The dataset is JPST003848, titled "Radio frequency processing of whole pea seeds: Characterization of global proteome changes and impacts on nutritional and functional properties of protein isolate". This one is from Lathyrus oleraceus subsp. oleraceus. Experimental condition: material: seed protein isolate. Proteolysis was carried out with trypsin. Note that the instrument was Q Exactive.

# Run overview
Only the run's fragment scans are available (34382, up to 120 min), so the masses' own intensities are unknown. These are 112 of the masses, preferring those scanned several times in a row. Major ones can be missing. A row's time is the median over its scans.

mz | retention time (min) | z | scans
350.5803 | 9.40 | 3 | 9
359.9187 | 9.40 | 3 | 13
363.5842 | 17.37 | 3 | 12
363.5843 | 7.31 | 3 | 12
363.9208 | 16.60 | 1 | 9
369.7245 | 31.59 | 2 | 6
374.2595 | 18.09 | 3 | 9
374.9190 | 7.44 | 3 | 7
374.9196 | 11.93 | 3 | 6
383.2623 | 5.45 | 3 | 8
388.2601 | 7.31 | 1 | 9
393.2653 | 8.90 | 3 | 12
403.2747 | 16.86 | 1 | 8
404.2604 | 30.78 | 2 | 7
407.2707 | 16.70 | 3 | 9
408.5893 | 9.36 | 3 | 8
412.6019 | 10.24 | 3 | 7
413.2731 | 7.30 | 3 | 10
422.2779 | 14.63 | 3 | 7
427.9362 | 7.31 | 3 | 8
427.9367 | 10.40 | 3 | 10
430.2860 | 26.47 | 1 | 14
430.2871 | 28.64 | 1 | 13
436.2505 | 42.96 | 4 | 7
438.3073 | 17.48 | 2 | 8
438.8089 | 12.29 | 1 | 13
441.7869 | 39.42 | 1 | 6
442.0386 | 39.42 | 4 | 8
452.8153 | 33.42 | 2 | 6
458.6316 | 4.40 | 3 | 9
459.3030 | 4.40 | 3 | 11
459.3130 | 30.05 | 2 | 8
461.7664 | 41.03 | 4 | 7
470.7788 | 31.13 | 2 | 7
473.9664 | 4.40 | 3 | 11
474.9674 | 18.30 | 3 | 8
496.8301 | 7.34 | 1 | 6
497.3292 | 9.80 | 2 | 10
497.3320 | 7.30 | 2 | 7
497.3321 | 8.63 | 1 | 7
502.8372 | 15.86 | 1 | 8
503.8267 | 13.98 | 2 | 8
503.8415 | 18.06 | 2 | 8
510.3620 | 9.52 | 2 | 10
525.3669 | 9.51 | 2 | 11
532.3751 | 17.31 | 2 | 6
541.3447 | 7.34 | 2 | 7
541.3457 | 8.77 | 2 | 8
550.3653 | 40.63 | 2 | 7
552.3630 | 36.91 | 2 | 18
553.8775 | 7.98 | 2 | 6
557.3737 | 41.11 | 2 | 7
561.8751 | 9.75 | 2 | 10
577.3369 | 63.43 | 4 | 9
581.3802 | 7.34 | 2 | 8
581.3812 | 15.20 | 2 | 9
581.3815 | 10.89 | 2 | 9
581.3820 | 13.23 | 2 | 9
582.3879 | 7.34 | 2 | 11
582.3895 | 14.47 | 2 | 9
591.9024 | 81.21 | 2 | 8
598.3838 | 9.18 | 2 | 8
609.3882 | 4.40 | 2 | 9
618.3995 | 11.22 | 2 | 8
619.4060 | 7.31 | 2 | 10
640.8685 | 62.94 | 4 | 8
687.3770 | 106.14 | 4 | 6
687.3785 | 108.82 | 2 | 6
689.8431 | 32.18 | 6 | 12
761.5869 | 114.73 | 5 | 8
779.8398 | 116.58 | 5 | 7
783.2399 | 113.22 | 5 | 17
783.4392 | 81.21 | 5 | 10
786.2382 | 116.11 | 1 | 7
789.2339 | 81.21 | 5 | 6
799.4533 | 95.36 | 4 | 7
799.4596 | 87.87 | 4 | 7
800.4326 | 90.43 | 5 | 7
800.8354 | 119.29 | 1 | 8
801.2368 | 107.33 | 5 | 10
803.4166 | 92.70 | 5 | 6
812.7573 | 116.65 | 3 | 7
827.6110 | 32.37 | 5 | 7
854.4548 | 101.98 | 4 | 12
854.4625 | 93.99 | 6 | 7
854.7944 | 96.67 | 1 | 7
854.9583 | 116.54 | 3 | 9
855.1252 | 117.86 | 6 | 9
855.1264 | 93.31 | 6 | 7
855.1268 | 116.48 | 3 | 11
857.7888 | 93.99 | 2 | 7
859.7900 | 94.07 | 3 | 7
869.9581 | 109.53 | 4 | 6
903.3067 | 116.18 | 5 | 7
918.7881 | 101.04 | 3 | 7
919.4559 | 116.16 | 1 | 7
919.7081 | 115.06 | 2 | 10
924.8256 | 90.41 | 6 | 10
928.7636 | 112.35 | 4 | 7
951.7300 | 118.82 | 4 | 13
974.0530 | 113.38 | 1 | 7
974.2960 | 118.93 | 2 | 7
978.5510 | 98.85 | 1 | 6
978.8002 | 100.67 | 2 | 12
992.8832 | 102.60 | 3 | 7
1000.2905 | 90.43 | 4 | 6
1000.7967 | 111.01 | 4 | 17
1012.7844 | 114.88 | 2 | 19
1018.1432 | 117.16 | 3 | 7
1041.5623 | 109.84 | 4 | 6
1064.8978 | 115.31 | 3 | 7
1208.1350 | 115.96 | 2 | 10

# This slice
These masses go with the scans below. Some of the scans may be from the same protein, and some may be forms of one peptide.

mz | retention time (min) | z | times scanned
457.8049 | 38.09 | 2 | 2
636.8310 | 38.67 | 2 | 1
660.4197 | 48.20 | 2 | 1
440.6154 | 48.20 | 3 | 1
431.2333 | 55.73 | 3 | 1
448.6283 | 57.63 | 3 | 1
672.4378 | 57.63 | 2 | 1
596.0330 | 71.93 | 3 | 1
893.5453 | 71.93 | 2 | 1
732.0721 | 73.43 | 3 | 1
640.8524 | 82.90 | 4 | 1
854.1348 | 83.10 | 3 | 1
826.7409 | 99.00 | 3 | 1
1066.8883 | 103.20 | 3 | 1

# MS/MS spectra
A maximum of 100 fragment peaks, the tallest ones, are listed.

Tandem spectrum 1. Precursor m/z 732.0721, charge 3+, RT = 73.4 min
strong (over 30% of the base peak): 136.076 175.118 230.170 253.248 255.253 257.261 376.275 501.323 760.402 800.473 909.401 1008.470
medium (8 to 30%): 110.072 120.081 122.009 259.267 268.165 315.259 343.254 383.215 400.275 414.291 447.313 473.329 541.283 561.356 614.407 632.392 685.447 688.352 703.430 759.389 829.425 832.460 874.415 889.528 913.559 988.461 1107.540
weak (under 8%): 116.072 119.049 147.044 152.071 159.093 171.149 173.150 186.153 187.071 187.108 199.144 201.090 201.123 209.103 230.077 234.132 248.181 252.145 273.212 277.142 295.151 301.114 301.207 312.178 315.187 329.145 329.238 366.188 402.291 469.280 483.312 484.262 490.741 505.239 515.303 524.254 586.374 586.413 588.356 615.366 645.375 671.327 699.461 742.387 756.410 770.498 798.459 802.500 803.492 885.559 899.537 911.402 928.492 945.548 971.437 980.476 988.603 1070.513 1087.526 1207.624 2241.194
Interpretation: [+229.1629]-AVTSGDC[+45.9877]VVVVSVAANAK[+229.1629]
Match confidence: 0.90
Protein: Ribonuclease (KIW84_051821, A0A9D4WM19)
Fragment ions: y1 at 376.275, y2 at 447.313, y3 at 561.356, y4 at 632.392, y5 at 703.430, y6 at 802.500, y7 at 889.528, y8 at 988.603, b1 at 301.207, b2 at 400.275, b3 at 501.323, b4 at 588.356, b5 at 645.375, b6 at 760.402, b7 at 909.401, b8 at 1008.470, b9 at 1107.540, y4-NH3 at 615.366, b3-H2O at 483.312, b6-H2O at 742.387, a1 at 273.212, a3 at 473.329, a8 at 980.476, tag ion at 230.170

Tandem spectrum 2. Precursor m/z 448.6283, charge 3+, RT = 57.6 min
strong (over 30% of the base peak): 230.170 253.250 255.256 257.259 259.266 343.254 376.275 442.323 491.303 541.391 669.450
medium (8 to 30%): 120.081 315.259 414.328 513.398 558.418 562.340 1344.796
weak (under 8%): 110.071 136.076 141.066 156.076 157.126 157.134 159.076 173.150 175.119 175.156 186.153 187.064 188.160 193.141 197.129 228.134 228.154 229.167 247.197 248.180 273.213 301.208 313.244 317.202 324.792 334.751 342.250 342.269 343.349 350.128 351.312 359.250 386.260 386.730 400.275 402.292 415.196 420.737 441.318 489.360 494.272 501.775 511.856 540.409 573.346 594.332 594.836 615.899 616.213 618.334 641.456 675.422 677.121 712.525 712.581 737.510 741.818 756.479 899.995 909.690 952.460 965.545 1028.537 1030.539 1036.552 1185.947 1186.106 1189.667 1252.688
Interpretation: [TMT6plex]-LVVQLADK[TMT6plex]
Match confidence: 0.99
Protein: Proteasome subunit alpha type-6 (KIW84_060180, A0A9D4W288)
Fragment ions: y1 at 376.275, y2 at 491.303, y3 at 562.340, y4 at 675.422, b1 at 343.254, b2 at 442.323, b3 at 541.391, b4 at 669.450, y1-NH3 at 359.250, a1 at 315.259, a2 at 414.328, a3 at 513.398, a4 at 641.456, int. VQ at 228.134, tag ion at 230.170

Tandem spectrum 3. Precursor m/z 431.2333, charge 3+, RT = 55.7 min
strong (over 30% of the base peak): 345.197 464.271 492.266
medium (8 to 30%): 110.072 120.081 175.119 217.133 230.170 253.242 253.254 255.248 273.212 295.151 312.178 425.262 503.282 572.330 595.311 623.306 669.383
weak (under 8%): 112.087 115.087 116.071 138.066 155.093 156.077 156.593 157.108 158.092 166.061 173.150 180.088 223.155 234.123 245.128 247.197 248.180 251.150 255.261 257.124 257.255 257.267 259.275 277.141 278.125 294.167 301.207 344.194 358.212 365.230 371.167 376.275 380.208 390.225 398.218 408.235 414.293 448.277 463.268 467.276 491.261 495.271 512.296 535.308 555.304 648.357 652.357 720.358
Interpretation: [TMT6plex]-DFMPFLHR
Match confidence: 0.99
Protein: Ribonuclease (KIW84_051821, A0A9D4WM19)
Fragment ions: y1 at 175.119, y2 at 312.178, y2++ at 156.593, y3 at 425.262, y4 at 572.330, y5 at 669.383, b1 at 345.197, b2 at 492.266, b3 at 623.306, b4 at 720.358, y1-H2O at 157.108, y1-NH3 at 158.092, y2-H2O at 294.167, y2-NH3 at 295.151, y3-NH3 at 408.235, y4-NH3 at 555.304, y5-NH3 at 652.357, a2 at 464.271, a3 at 595.311, int. PF-CO at 217.133, int. LH-CO at 223.155, int. PF at 245.128, int. LH at 251.150, int. PFL at 358.212, int. FLH at 398.218, int. PFLH at 495.271, Imm-H at 110.072, Imm-R-NH3 at 112.087, Imm-F at 120.081, tag ion at 230.170

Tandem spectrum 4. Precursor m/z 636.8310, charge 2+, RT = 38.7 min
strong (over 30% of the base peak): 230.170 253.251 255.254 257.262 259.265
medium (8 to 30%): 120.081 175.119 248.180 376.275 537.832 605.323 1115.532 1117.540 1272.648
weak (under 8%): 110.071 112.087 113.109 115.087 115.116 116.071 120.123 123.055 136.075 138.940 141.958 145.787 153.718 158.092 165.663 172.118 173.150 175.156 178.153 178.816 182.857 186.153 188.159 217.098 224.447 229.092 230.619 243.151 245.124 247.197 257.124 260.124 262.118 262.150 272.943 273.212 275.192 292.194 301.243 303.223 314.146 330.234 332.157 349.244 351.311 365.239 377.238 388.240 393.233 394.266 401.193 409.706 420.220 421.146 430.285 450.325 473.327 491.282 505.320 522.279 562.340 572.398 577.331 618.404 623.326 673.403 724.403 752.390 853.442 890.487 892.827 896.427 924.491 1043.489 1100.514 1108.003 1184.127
Interpretation: [TMT6plex]-FNNFTASSR
Match confidence: 0.90
Protein: Proteasome subunit alpha type-6 (KIW84_060180, A0A9D4W288)
Fragment ions: y1 at 175.119, y2 at 262.150, y4 at 420.220, y8 at 896.427, b1 at 377.238, b2 at 491.282, b3 at 605.323, b4 at 752.390, b5 at 853.442, b6 at 924.491, y1-NH3 at 158.092, y2-NH3 at 245.124, y3-NH3 at 332.157, a1 at 349.244, a3 at 577.331, a4 at 724.403, precursor at 1272.648, Imm-R-NH3 at 112.087, Imm-F at 120.081, tag ion at 230.170

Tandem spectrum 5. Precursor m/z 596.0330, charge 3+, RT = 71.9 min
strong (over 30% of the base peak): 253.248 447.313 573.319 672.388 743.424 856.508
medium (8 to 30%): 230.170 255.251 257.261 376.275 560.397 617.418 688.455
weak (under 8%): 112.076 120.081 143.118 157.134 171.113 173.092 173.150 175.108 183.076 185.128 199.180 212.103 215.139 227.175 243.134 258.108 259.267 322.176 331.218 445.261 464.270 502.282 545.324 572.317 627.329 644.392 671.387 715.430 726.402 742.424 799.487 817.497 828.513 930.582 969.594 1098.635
Interpretation: [TMT6plex]-TNGAVALLEAGLAK[TMT6plex]
Match confidence: 0.99
Protein: Ribonuclease (KIW84_051821, A0A9D4WM19)
Fragment ions: y1 at 376.275, y2 at 447.313, y3 at 560.397, y4 at 617.418, y5 at 688.455, y6 at 817.497, y7 at 930.582, b1 at 331.218, b2 at 445.261, b3 at 502.282, b4 at 573.319, b5 at 672.388, b6 at 743.424, b7 at 856.508, b8 at 969.594, b9 at 1098.635, y6-H2O at 799.487, b6-NH3 at 726.402, a4 at 545.324, a5 at 644.392, a6 at 715.430, a7 at 828.513, int. AV-CO at 143.118, int. AL-CO at 157.134, int. AV at 171.113, int. AL at 185.128, int. LL-CO at 199.180, int. LE-CO at 215.139, int. LL at 227.175, int. LE at 243.134, int. EAG at 258.108, tag ion at 230.170

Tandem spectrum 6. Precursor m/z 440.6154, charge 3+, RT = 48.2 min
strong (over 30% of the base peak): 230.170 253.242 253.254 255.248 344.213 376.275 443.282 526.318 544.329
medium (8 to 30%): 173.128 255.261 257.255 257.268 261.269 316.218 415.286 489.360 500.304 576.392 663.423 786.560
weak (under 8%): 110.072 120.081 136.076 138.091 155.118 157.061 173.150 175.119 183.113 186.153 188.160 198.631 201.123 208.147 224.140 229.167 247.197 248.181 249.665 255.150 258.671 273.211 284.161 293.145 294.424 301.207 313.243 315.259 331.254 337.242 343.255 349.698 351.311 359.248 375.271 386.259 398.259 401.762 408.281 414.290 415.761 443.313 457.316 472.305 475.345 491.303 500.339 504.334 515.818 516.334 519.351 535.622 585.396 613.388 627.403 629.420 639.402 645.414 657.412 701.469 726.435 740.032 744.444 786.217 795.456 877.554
Interpretation: [TMT6plex]-NVTLSSIK[TMT6plex]
Match confidence: 0.99
Protein: Acetyltransferase component of pyruvate dehydrogenase complex (KIW84_045811, A0A9D5AXP6)
Fragment ions: y1 at 376.275, y2 at 489.360, y3 at 576.392, y4 at 663.423, y6 at 877.554, b1 at 344.213, b2 at 443.282, b3 at 544.329, b4 at 657.412, b5 at 744.444, y1-NH3 at 359.248, y4-H2O at 645.414, b3-H2O at 526.318, b4-H2O at 639.402, b5-H2O at 726.435, a1 at 316.218, a2 at 415.286, a3 at 516.334, a4 at 629.420, int. VT-CO at 173.128, int. VT-H2O at 183.113, int. VT at 201.123, tag ion at 230.170

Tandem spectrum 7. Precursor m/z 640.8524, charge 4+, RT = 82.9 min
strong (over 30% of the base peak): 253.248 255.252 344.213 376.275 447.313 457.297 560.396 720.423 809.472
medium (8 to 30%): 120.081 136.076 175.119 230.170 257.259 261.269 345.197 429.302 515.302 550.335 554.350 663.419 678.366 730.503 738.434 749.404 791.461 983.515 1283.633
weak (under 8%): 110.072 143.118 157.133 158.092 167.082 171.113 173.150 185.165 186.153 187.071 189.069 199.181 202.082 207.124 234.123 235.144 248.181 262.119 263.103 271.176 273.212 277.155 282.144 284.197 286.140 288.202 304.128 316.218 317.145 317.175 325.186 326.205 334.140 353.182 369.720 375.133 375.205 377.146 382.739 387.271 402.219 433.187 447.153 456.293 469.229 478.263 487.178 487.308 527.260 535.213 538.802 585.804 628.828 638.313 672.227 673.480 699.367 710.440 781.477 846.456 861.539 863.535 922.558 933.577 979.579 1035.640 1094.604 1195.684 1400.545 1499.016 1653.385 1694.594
Interpretation: [TMT6plex]-NLPPSALGDASNFDAMGLLAK[TMT6plex]
Match confidence: 0.99
Protein: Ribonuclease (KIW84_051821, A0A9D4WM19)
Fragment ions: y1 at 376.275, y2 at 447.313, y3 at 560.396, y4 at 673.480, y5 at 730.503, y6 at 861.539, b1 at 344.213, b2 at 457.297, b3 at 554.350, b5 at 738.434, b6 at 809.472, b7 at 922.558, b8 at 979.579, b9 at 1094.604, y8-H2O++ at 515.302, b5-H2O at 720.423, b6-H2O at 791.461, a1 at 316.218, a2 at 429.302, a5 at 710.440, a6 at 781.477, int. LG-CO at 143.118, int. LG at 171.113, int. DA at 187.071, int. MG at 189.069, int. SN at 202.082, int. NF-CO at 234.123, int. NF at 262.119, int. FD at 263.103, int. PPS at 282.144, int. GLL at 284.197, int. LGD at 286.140, int. FDA at 334.140, int. PPSA at 353.182, int. DAMG at 375.133, int. NFD at 377.146, Imm-F at 120.081, tag ion at 230.170

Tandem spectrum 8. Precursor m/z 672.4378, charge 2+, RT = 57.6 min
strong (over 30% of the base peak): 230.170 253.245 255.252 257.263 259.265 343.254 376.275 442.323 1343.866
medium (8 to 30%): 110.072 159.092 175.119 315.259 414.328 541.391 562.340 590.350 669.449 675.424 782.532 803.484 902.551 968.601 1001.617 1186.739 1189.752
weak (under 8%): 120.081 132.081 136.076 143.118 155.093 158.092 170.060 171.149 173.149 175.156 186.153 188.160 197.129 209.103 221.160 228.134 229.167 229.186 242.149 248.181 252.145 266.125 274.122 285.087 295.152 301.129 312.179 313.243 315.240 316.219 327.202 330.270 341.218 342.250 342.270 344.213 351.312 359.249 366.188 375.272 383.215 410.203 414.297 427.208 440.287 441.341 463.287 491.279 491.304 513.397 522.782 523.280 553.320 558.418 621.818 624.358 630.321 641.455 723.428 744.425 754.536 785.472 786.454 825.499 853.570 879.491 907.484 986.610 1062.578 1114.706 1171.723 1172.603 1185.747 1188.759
The same neutral mass as scan 2, in a different charge state and at about the same time. The peaks in common include scan 2's b1, b2, b3, b4, y1, y2, y3 and y4.
Interpretation: [TMT6plex]-LVVQLADK[TMT6plex]
Match confidence: 0.99
Protein: Proteasome subunit alpha type-6 (KIW84_060180, A0A9D4W288)
Fragment ions: y1 at 376.275, y2 at 491.304, y3 at 562.340, y4 at 675.424, y5 at 803.484, y6 at 902.551, y7 at 1001.617, b1 at 343.254, b2 at 442.323, b3 at 541.391, b4 at 669.449, b5 at 782.532, b6 at 853.570, b7 at 968.601, y1-NH3 at 359.249, y5-H2O at 785.472, y5-NH3 at 786.454, a1 at 315.259, a2 at 414.328, a3 at 513.397, a4 at 641.455, a5 at 754.536, precursor at 1343.866, int. VVQ at 327.202, int. VQL at 341.218, int. VVQL at 440.287, tag ion at 230.170
Another precursor seems to contribute: [TMT6plex]-NFVPGYHQSITGEWDVAGIAHR, charge 4, m/z 671.60; its peaks: y1 at 175.119, y2 at 312.179, y3 at 383.215, b2 at 491.279, y5 at 553.320, b3 at 590.350, y6 at 624.358, y7 at 723.428, b5 at 744.425, b6 at 907.484, b8 at 1172.603

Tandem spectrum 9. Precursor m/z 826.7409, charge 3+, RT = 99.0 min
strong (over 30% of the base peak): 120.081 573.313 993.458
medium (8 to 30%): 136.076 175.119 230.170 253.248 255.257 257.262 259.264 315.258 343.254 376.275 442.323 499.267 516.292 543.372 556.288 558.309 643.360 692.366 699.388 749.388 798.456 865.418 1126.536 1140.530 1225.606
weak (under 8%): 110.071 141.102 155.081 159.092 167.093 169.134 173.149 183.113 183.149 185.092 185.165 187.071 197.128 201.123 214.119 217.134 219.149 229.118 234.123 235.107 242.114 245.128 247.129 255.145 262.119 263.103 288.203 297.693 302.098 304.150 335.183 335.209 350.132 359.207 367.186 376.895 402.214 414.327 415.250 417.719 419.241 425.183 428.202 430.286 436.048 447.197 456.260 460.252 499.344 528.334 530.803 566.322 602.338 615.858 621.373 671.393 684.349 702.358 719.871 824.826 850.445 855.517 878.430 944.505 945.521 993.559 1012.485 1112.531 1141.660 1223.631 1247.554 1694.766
Interpretation: [+229.1629]-IVTC[+45.9877]GEDFLVNFYEGPPFR
Match confidence: 0.90
Protein: Actin-interacting protein 1-2 (KIW84_070124, A0A9D4VGM4)
Fragment ions: y1 at 175.119, y3 at 419.241, y4 at 516.292, y5 at 573.313, y6 at 702.358, y7 at 865.418, y8 at 1012.485, y9 at 1126.536, y10 at 1225.606, b1 at 343.254, b2 at 442.323, b3 at 543.372, b4 at 692.366, b5 at 749.388, b6 at 878.430, b7 at 993.458, b8 at 1140.530, y3-NH3 at 402.214, y4-NH3 at 499.267, y5-NH3 at 556.288, y6-H2O at 684.349, a1 at 315.258, a2 at 414.327, a8 at 1112.531, int. GP at 155.081, int. VT-H2O at 183.113, int. GE at 187.071, int. VT at 201.123, int. VN at 214.119, int. PF-CO at 217.134, int. NF-CO at 234.123, int. DF-CO at 235.107, int. PF at 245.128, int. NF at 262.119, int. DF at 263.103, int. GED at 302.098, int. YEG at 350.132, int. NFY at 425.183, Imm-F at 120.081, Imm-Y at 136.076, tag ion at 230.170

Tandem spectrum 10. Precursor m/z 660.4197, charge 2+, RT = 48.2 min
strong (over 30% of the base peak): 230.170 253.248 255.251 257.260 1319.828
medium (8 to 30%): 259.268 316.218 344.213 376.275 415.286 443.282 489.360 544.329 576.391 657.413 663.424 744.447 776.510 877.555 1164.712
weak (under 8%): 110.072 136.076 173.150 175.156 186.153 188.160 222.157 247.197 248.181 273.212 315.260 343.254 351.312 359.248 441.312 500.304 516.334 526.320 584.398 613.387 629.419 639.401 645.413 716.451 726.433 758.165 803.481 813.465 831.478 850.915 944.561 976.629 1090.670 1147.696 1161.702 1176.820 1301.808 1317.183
Same neutral mass as scan 6, at another charge and at about the same time. Recurring here: scan 6's b3, b4, b5, y1, y2, y3, y4 and y6.
Interpretation: [TMT6plex]-NVTLSSIK[TMT6plex]
Match confidence: 0.99
Protein: Acetyltransferase component of pyruvate dehydrogenase complex (KIW84_045811, A0A9D5AXP6)
Fragment ions: y1 at 376.275, y2 at 489.360, y3 at 576.391, y4 at 663.424, y5 at 776.510, y6 at 877.555, y7 at 976.629, b1 at 344.213, b2 at 443.282, b3 at 544.329, b4 at 657.413, b5 at 744.447, b6 at 831.478, b7 at 944.561, y1-NH3 at 359.248, y4-H2O at 645.413, b3-H2O at 526.320, b4-H2O at 639.401, b5-H2O at 726.433, b6-H2O at 813.465, a1 at 316.218, a2 at 415.286, a3 at 516.334, a4 at 629.419, a5 at 716.451, a6 at 803.481, precursor at 1319.828, tag ion at 230.170

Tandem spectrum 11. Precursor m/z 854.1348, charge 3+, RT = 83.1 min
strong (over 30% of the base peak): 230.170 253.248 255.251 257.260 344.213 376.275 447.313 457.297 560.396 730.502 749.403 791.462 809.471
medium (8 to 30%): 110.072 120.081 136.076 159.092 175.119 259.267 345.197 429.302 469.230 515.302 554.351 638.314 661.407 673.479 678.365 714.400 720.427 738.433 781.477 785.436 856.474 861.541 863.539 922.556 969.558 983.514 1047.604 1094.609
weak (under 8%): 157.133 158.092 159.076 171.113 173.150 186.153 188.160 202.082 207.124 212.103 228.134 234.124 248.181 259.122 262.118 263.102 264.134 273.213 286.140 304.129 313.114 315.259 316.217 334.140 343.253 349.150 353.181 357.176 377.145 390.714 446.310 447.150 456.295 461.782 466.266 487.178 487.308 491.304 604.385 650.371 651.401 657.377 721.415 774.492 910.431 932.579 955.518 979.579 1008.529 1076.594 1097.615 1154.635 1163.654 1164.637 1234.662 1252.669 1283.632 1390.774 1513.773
Same neutral mass as scan 7, at another charge and at about the same time. Shared peaks include that scan's b8, b9, y1, y2, y3, y4, y5 and y6.
Interpretation: [TMT6plex]-NLPPSALGDASNFDAMGLLAK[TMT6plex]
Match confidence: 0.99
Protein: Ribonuclease (KIW84_051821, A0A9D4WM19)
Fragment ions: y1 at 376.275, y2 at 447.313, y3 at 560.396, y4 at 673.479, y5 at 730.502, y6 at 861.541, y7 at 932.579, y8 at 1047.604, b1 at 344.213, b2 at 457.297, b3 at 554.351, b4 at 651.401, b5 at 738.433, b6 at 809.471, b7 at 922.556, b8 at 979.579, b9 at 1094.609, b11 at 1252.669, b13 at 1513.773, y8-H2O++ at 515.302, b5-H2O at 720.427, b5-NH3 at 721.415, b6-H2O at 791.462, b9-H2O at 1076.594, b11-H2O at 1234.662, a1 at 316.217, a2 at 429.302, a6 at 781.477, int. SA at 159.076, int. LG at 171.113, int. SN at 202.082, int. NF-CO at 234.124, int. NF at 262.118, int. FD at 263.102, int. LGD at 286.140, int. FDA at 334.140, int. SNF at 349.150, int. PPSA at 353.181, int. ALGD at 357.176, int. NFD at 377.145, int. PPSAL at 466.266, Imm-F at 120.081, tag ion at 230.170

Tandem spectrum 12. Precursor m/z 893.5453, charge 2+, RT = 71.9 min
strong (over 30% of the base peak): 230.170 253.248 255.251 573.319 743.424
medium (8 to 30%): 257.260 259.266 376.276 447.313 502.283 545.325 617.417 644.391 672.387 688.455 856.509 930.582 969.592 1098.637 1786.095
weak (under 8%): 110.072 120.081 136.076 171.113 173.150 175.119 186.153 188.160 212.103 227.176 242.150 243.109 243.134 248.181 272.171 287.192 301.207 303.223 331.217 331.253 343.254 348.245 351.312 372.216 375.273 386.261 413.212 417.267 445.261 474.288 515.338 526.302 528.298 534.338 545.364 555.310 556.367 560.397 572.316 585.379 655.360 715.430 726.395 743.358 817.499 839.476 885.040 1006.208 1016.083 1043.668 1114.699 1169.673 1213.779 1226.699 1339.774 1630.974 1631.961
Same neutral mass as scan 5, in a different charge state and at about the same time. The peaks in common include scan 5's b9, y1, y2, y3, y4, y5, y6 and y7.
Interpretation: [TMT6plex]-TNGAVALLEAGLAK[TMT6plex]
Match confidence: 0.99
Protein: Ribonuclease (KIW84_051821, A0A9D4WM19)
Fragment ions: y1 at 376.276, y2 at 447.313, y3 at 560.397, y4 at 617.417, y5 at 688.455, y6 at 817.499, y7 at 930.582, y8 at 1043.668, y9 at 1114.699, y10 at 1213.779, b1 at 331.217, b2 at 445.261, b3 at 502.283, b4 at 573.319, b5 at 672.387, b6 at 743.424, b7 at 856.509, b8 at 969.592, b9 at 1098.637, b10 at 1169.673, b11 at 1226.699, b12 at 1339.774, b4-H2O at 555.310, b5-NH3 at 655.360, b6-NH3 at 726.395, b7-NH3 at 839.476, a1 at 303.223, a2 at 417.267, a3 at 474.288, a4 at 545.325, a5 at 644.391, a6 at 715.430, precursor-NH3++ at 885.040, precursor at 1786.095, int. AV at 171.113, int. LL at 227.176, int. AVA at 242.150, int. NGA at 243.109, int. LE at 243.134, tag ion at 230.170

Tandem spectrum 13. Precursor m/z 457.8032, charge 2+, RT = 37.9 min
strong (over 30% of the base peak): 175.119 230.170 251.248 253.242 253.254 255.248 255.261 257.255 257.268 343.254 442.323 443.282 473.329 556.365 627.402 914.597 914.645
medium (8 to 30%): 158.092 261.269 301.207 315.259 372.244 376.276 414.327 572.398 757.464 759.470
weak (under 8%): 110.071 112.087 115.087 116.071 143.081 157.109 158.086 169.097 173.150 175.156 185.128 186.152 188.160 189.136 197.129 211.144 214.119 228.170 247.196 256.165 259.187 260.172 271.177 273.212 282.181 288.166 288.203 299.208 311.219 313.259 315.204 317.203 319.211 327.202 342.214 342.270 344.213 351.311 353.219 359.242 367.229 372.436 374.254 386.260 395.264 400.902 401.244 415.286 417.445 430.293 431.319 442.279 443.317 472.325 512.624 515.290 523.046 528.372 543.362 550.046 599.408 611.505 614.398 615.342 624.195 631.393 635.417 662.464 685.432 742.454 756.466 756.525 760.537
Interpretation: [TMT6plex]-AAALALR
Match confidence: 0.99
Protein: Acetyltransferase component of pyruvate dehydrogenase complex (KIW84_045811, A0A9D5AXP6)
Fragment ions: y1 at 175.119, y2 at 288.203, y3 at 359.242, y4 at 472.325, y5 at 543.362, y6 at 614.398, b1 at 301.207, b2 at 372.244, b3 at 443.282, b4 at 556.365, b5 at 627.402, y1-H2O at 157.109, y1-NH3 at 158.092, y2-NH3 at 271.177, y3-NH3 at 342.214, a1 at 273.212, a3 at 415.286, a4 at 528.372, a5 at 599.408, precursor at 914.597, Imm-R-NH3 at 112.087, tag ion at 230.170

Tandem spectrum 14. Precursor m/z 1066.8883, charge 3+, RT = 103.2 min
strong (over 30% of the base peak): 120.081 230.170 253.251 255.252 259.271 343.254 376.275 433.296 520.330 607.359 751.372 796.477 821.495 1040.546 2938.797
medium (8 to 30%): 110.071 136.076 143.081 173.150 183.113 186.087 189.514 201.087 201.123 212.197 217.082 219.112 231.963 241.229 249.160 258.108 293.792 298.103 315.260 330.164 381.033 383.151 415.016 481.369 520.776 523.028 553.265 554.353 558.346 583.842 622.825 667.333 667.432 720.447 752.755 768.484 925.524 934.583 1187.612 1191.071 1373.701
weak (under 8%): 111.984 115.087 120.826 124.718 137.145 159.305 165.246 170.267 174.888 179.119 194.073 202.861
Interpretation: [TMT6plex]-IPNLEEDFGQEAAEYLSELTLSSGK[TMT6plex]
Match confidence: 0.99
Protein: Ribonuclease (KIW84_051821, A0A9D4WM19)
Fragment ions: y1 at 376.275, y2 at 433.296, y3 at 520.330, y4 at 607.359, y5 at 720.447, y6 at 821.495, y7 at 934.583, b1 at 343.254, b3 at 554.353, b4 at 667.432, b5 at 796.477, b6 at 925.524, b7 at 1040.546, b8 at 1187.612, a1 at 315.260, a5 at 768.484, int. AA-CO at 115.087, int. AA at 143.081, int. LS-H2O at 183.113, int. GQ at 186.087, int. EA at 201.087, int. LS at 201.123, int. SE at 217.082, int. QE at 258.108, int. LSE at 330.164, Imm-F at 120.081, Imm-Y at 136.076, tag ion at 230.170

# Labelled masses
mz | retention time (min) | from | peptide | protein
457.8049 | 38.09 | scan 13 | [TMT6plex]-AAALALR | Acetyltransferase component of pyruvate dehydrogenase complex (A0A9D5AXP6)
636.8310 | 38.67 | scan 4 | [TMT6plex]-FNNFTASSR | Proteasome subunit alpha type-6 (A0A9D4W288)
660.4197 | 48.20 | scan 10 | [TMT6plex]-NVTLSSIK[TMT6plex] | Acetyltransferase component of pyruvate dehydrogenase complex (A0A9D5AXP6)
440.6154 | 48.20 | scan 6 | [TMT6plex]-NVTLSSIK[TMT6plex] | Acetyltransferase component of pyruvate dehydrogenase complex (A0A9D5AXP6)
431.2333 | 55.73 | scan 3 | [TMT6plex]-DFMPFLHR | Ribonuclease (A0A9D4WM19)
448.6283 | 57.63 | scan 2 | [TMT6plex]-LVVQLADK[TMT6plex] | Proteasome subunit alpha type-6 (A0A9D4W288)
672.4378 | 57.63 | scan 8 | [TMT6plex]-LVVQLADK[TMT6plex] | Proteasome subunit alpha type-6 (A0A9D4W288)
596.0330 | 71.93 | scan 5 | [TMT6plex]-TNGAVALLEAGLAK[TMT6plex] | Ribonuclease (A0A9D4WM19)
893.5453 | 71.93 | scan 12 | [TMT6plex]-TNGAVALLEAGLAK[TMT6plex] | Ribonuclease (A0A9D4WM19)
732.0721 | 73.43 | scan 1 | [+229.1629]-AVTSGDC[+45.9877]VVVVSVAANAK[+229.1629] | Ribonuclease (A0A9D4WM19)
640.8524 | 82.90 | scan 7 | [TMT6plex]-NLPPSALGDASNFDAMGLLAK[TMT6plex] | Ribonuclease (A0A9D4WM19)
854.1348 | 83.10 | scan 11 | [TMT6plex]-NLPPSALGDASNFDAMGLLAK[TMT6plex] | Ribonuclease (A0A9D4WM19)
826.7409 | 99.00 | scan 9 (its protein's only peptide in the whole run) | [+229.1629]-IVTC[+45.9877]GEDFLVNFYEGPPFR | Actin-interacting protein 1-2 (A0A9D4VGM4) (rests on one peptide)
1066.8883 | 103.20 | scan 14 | [TMT6plex]-IPNLEEDFGQEAAEYLSELTLSSGK[TMT6plex] | Ribonuclease (A0A9D4WM19)

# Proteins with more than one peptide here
- Scans 1, 3, 5, 7, 11, 12 and 14: 5 peptides of Ribonuclease (KIW84_051821, A0A9D4WM19). These scans cover residues 18-35, 163-183, 578-585, 668-681 and 859-883 of its 989 residues.
- Scans 2, 4 and 8: 2 peptides of Proteasome subunit alpha type-6 (KIW84_060180, A0A9D4W288). These scans cover residues 138-145 and 206-214 of its 315 residues.
- Scans 6, 10 and 13: 2 peptides of Acetyltransferase component of pyruvate dehydrogenase complex (KIW84_045811, A0A9D5AXP6). These scans cover residues 270-277 and 383-389 of its 548 residues.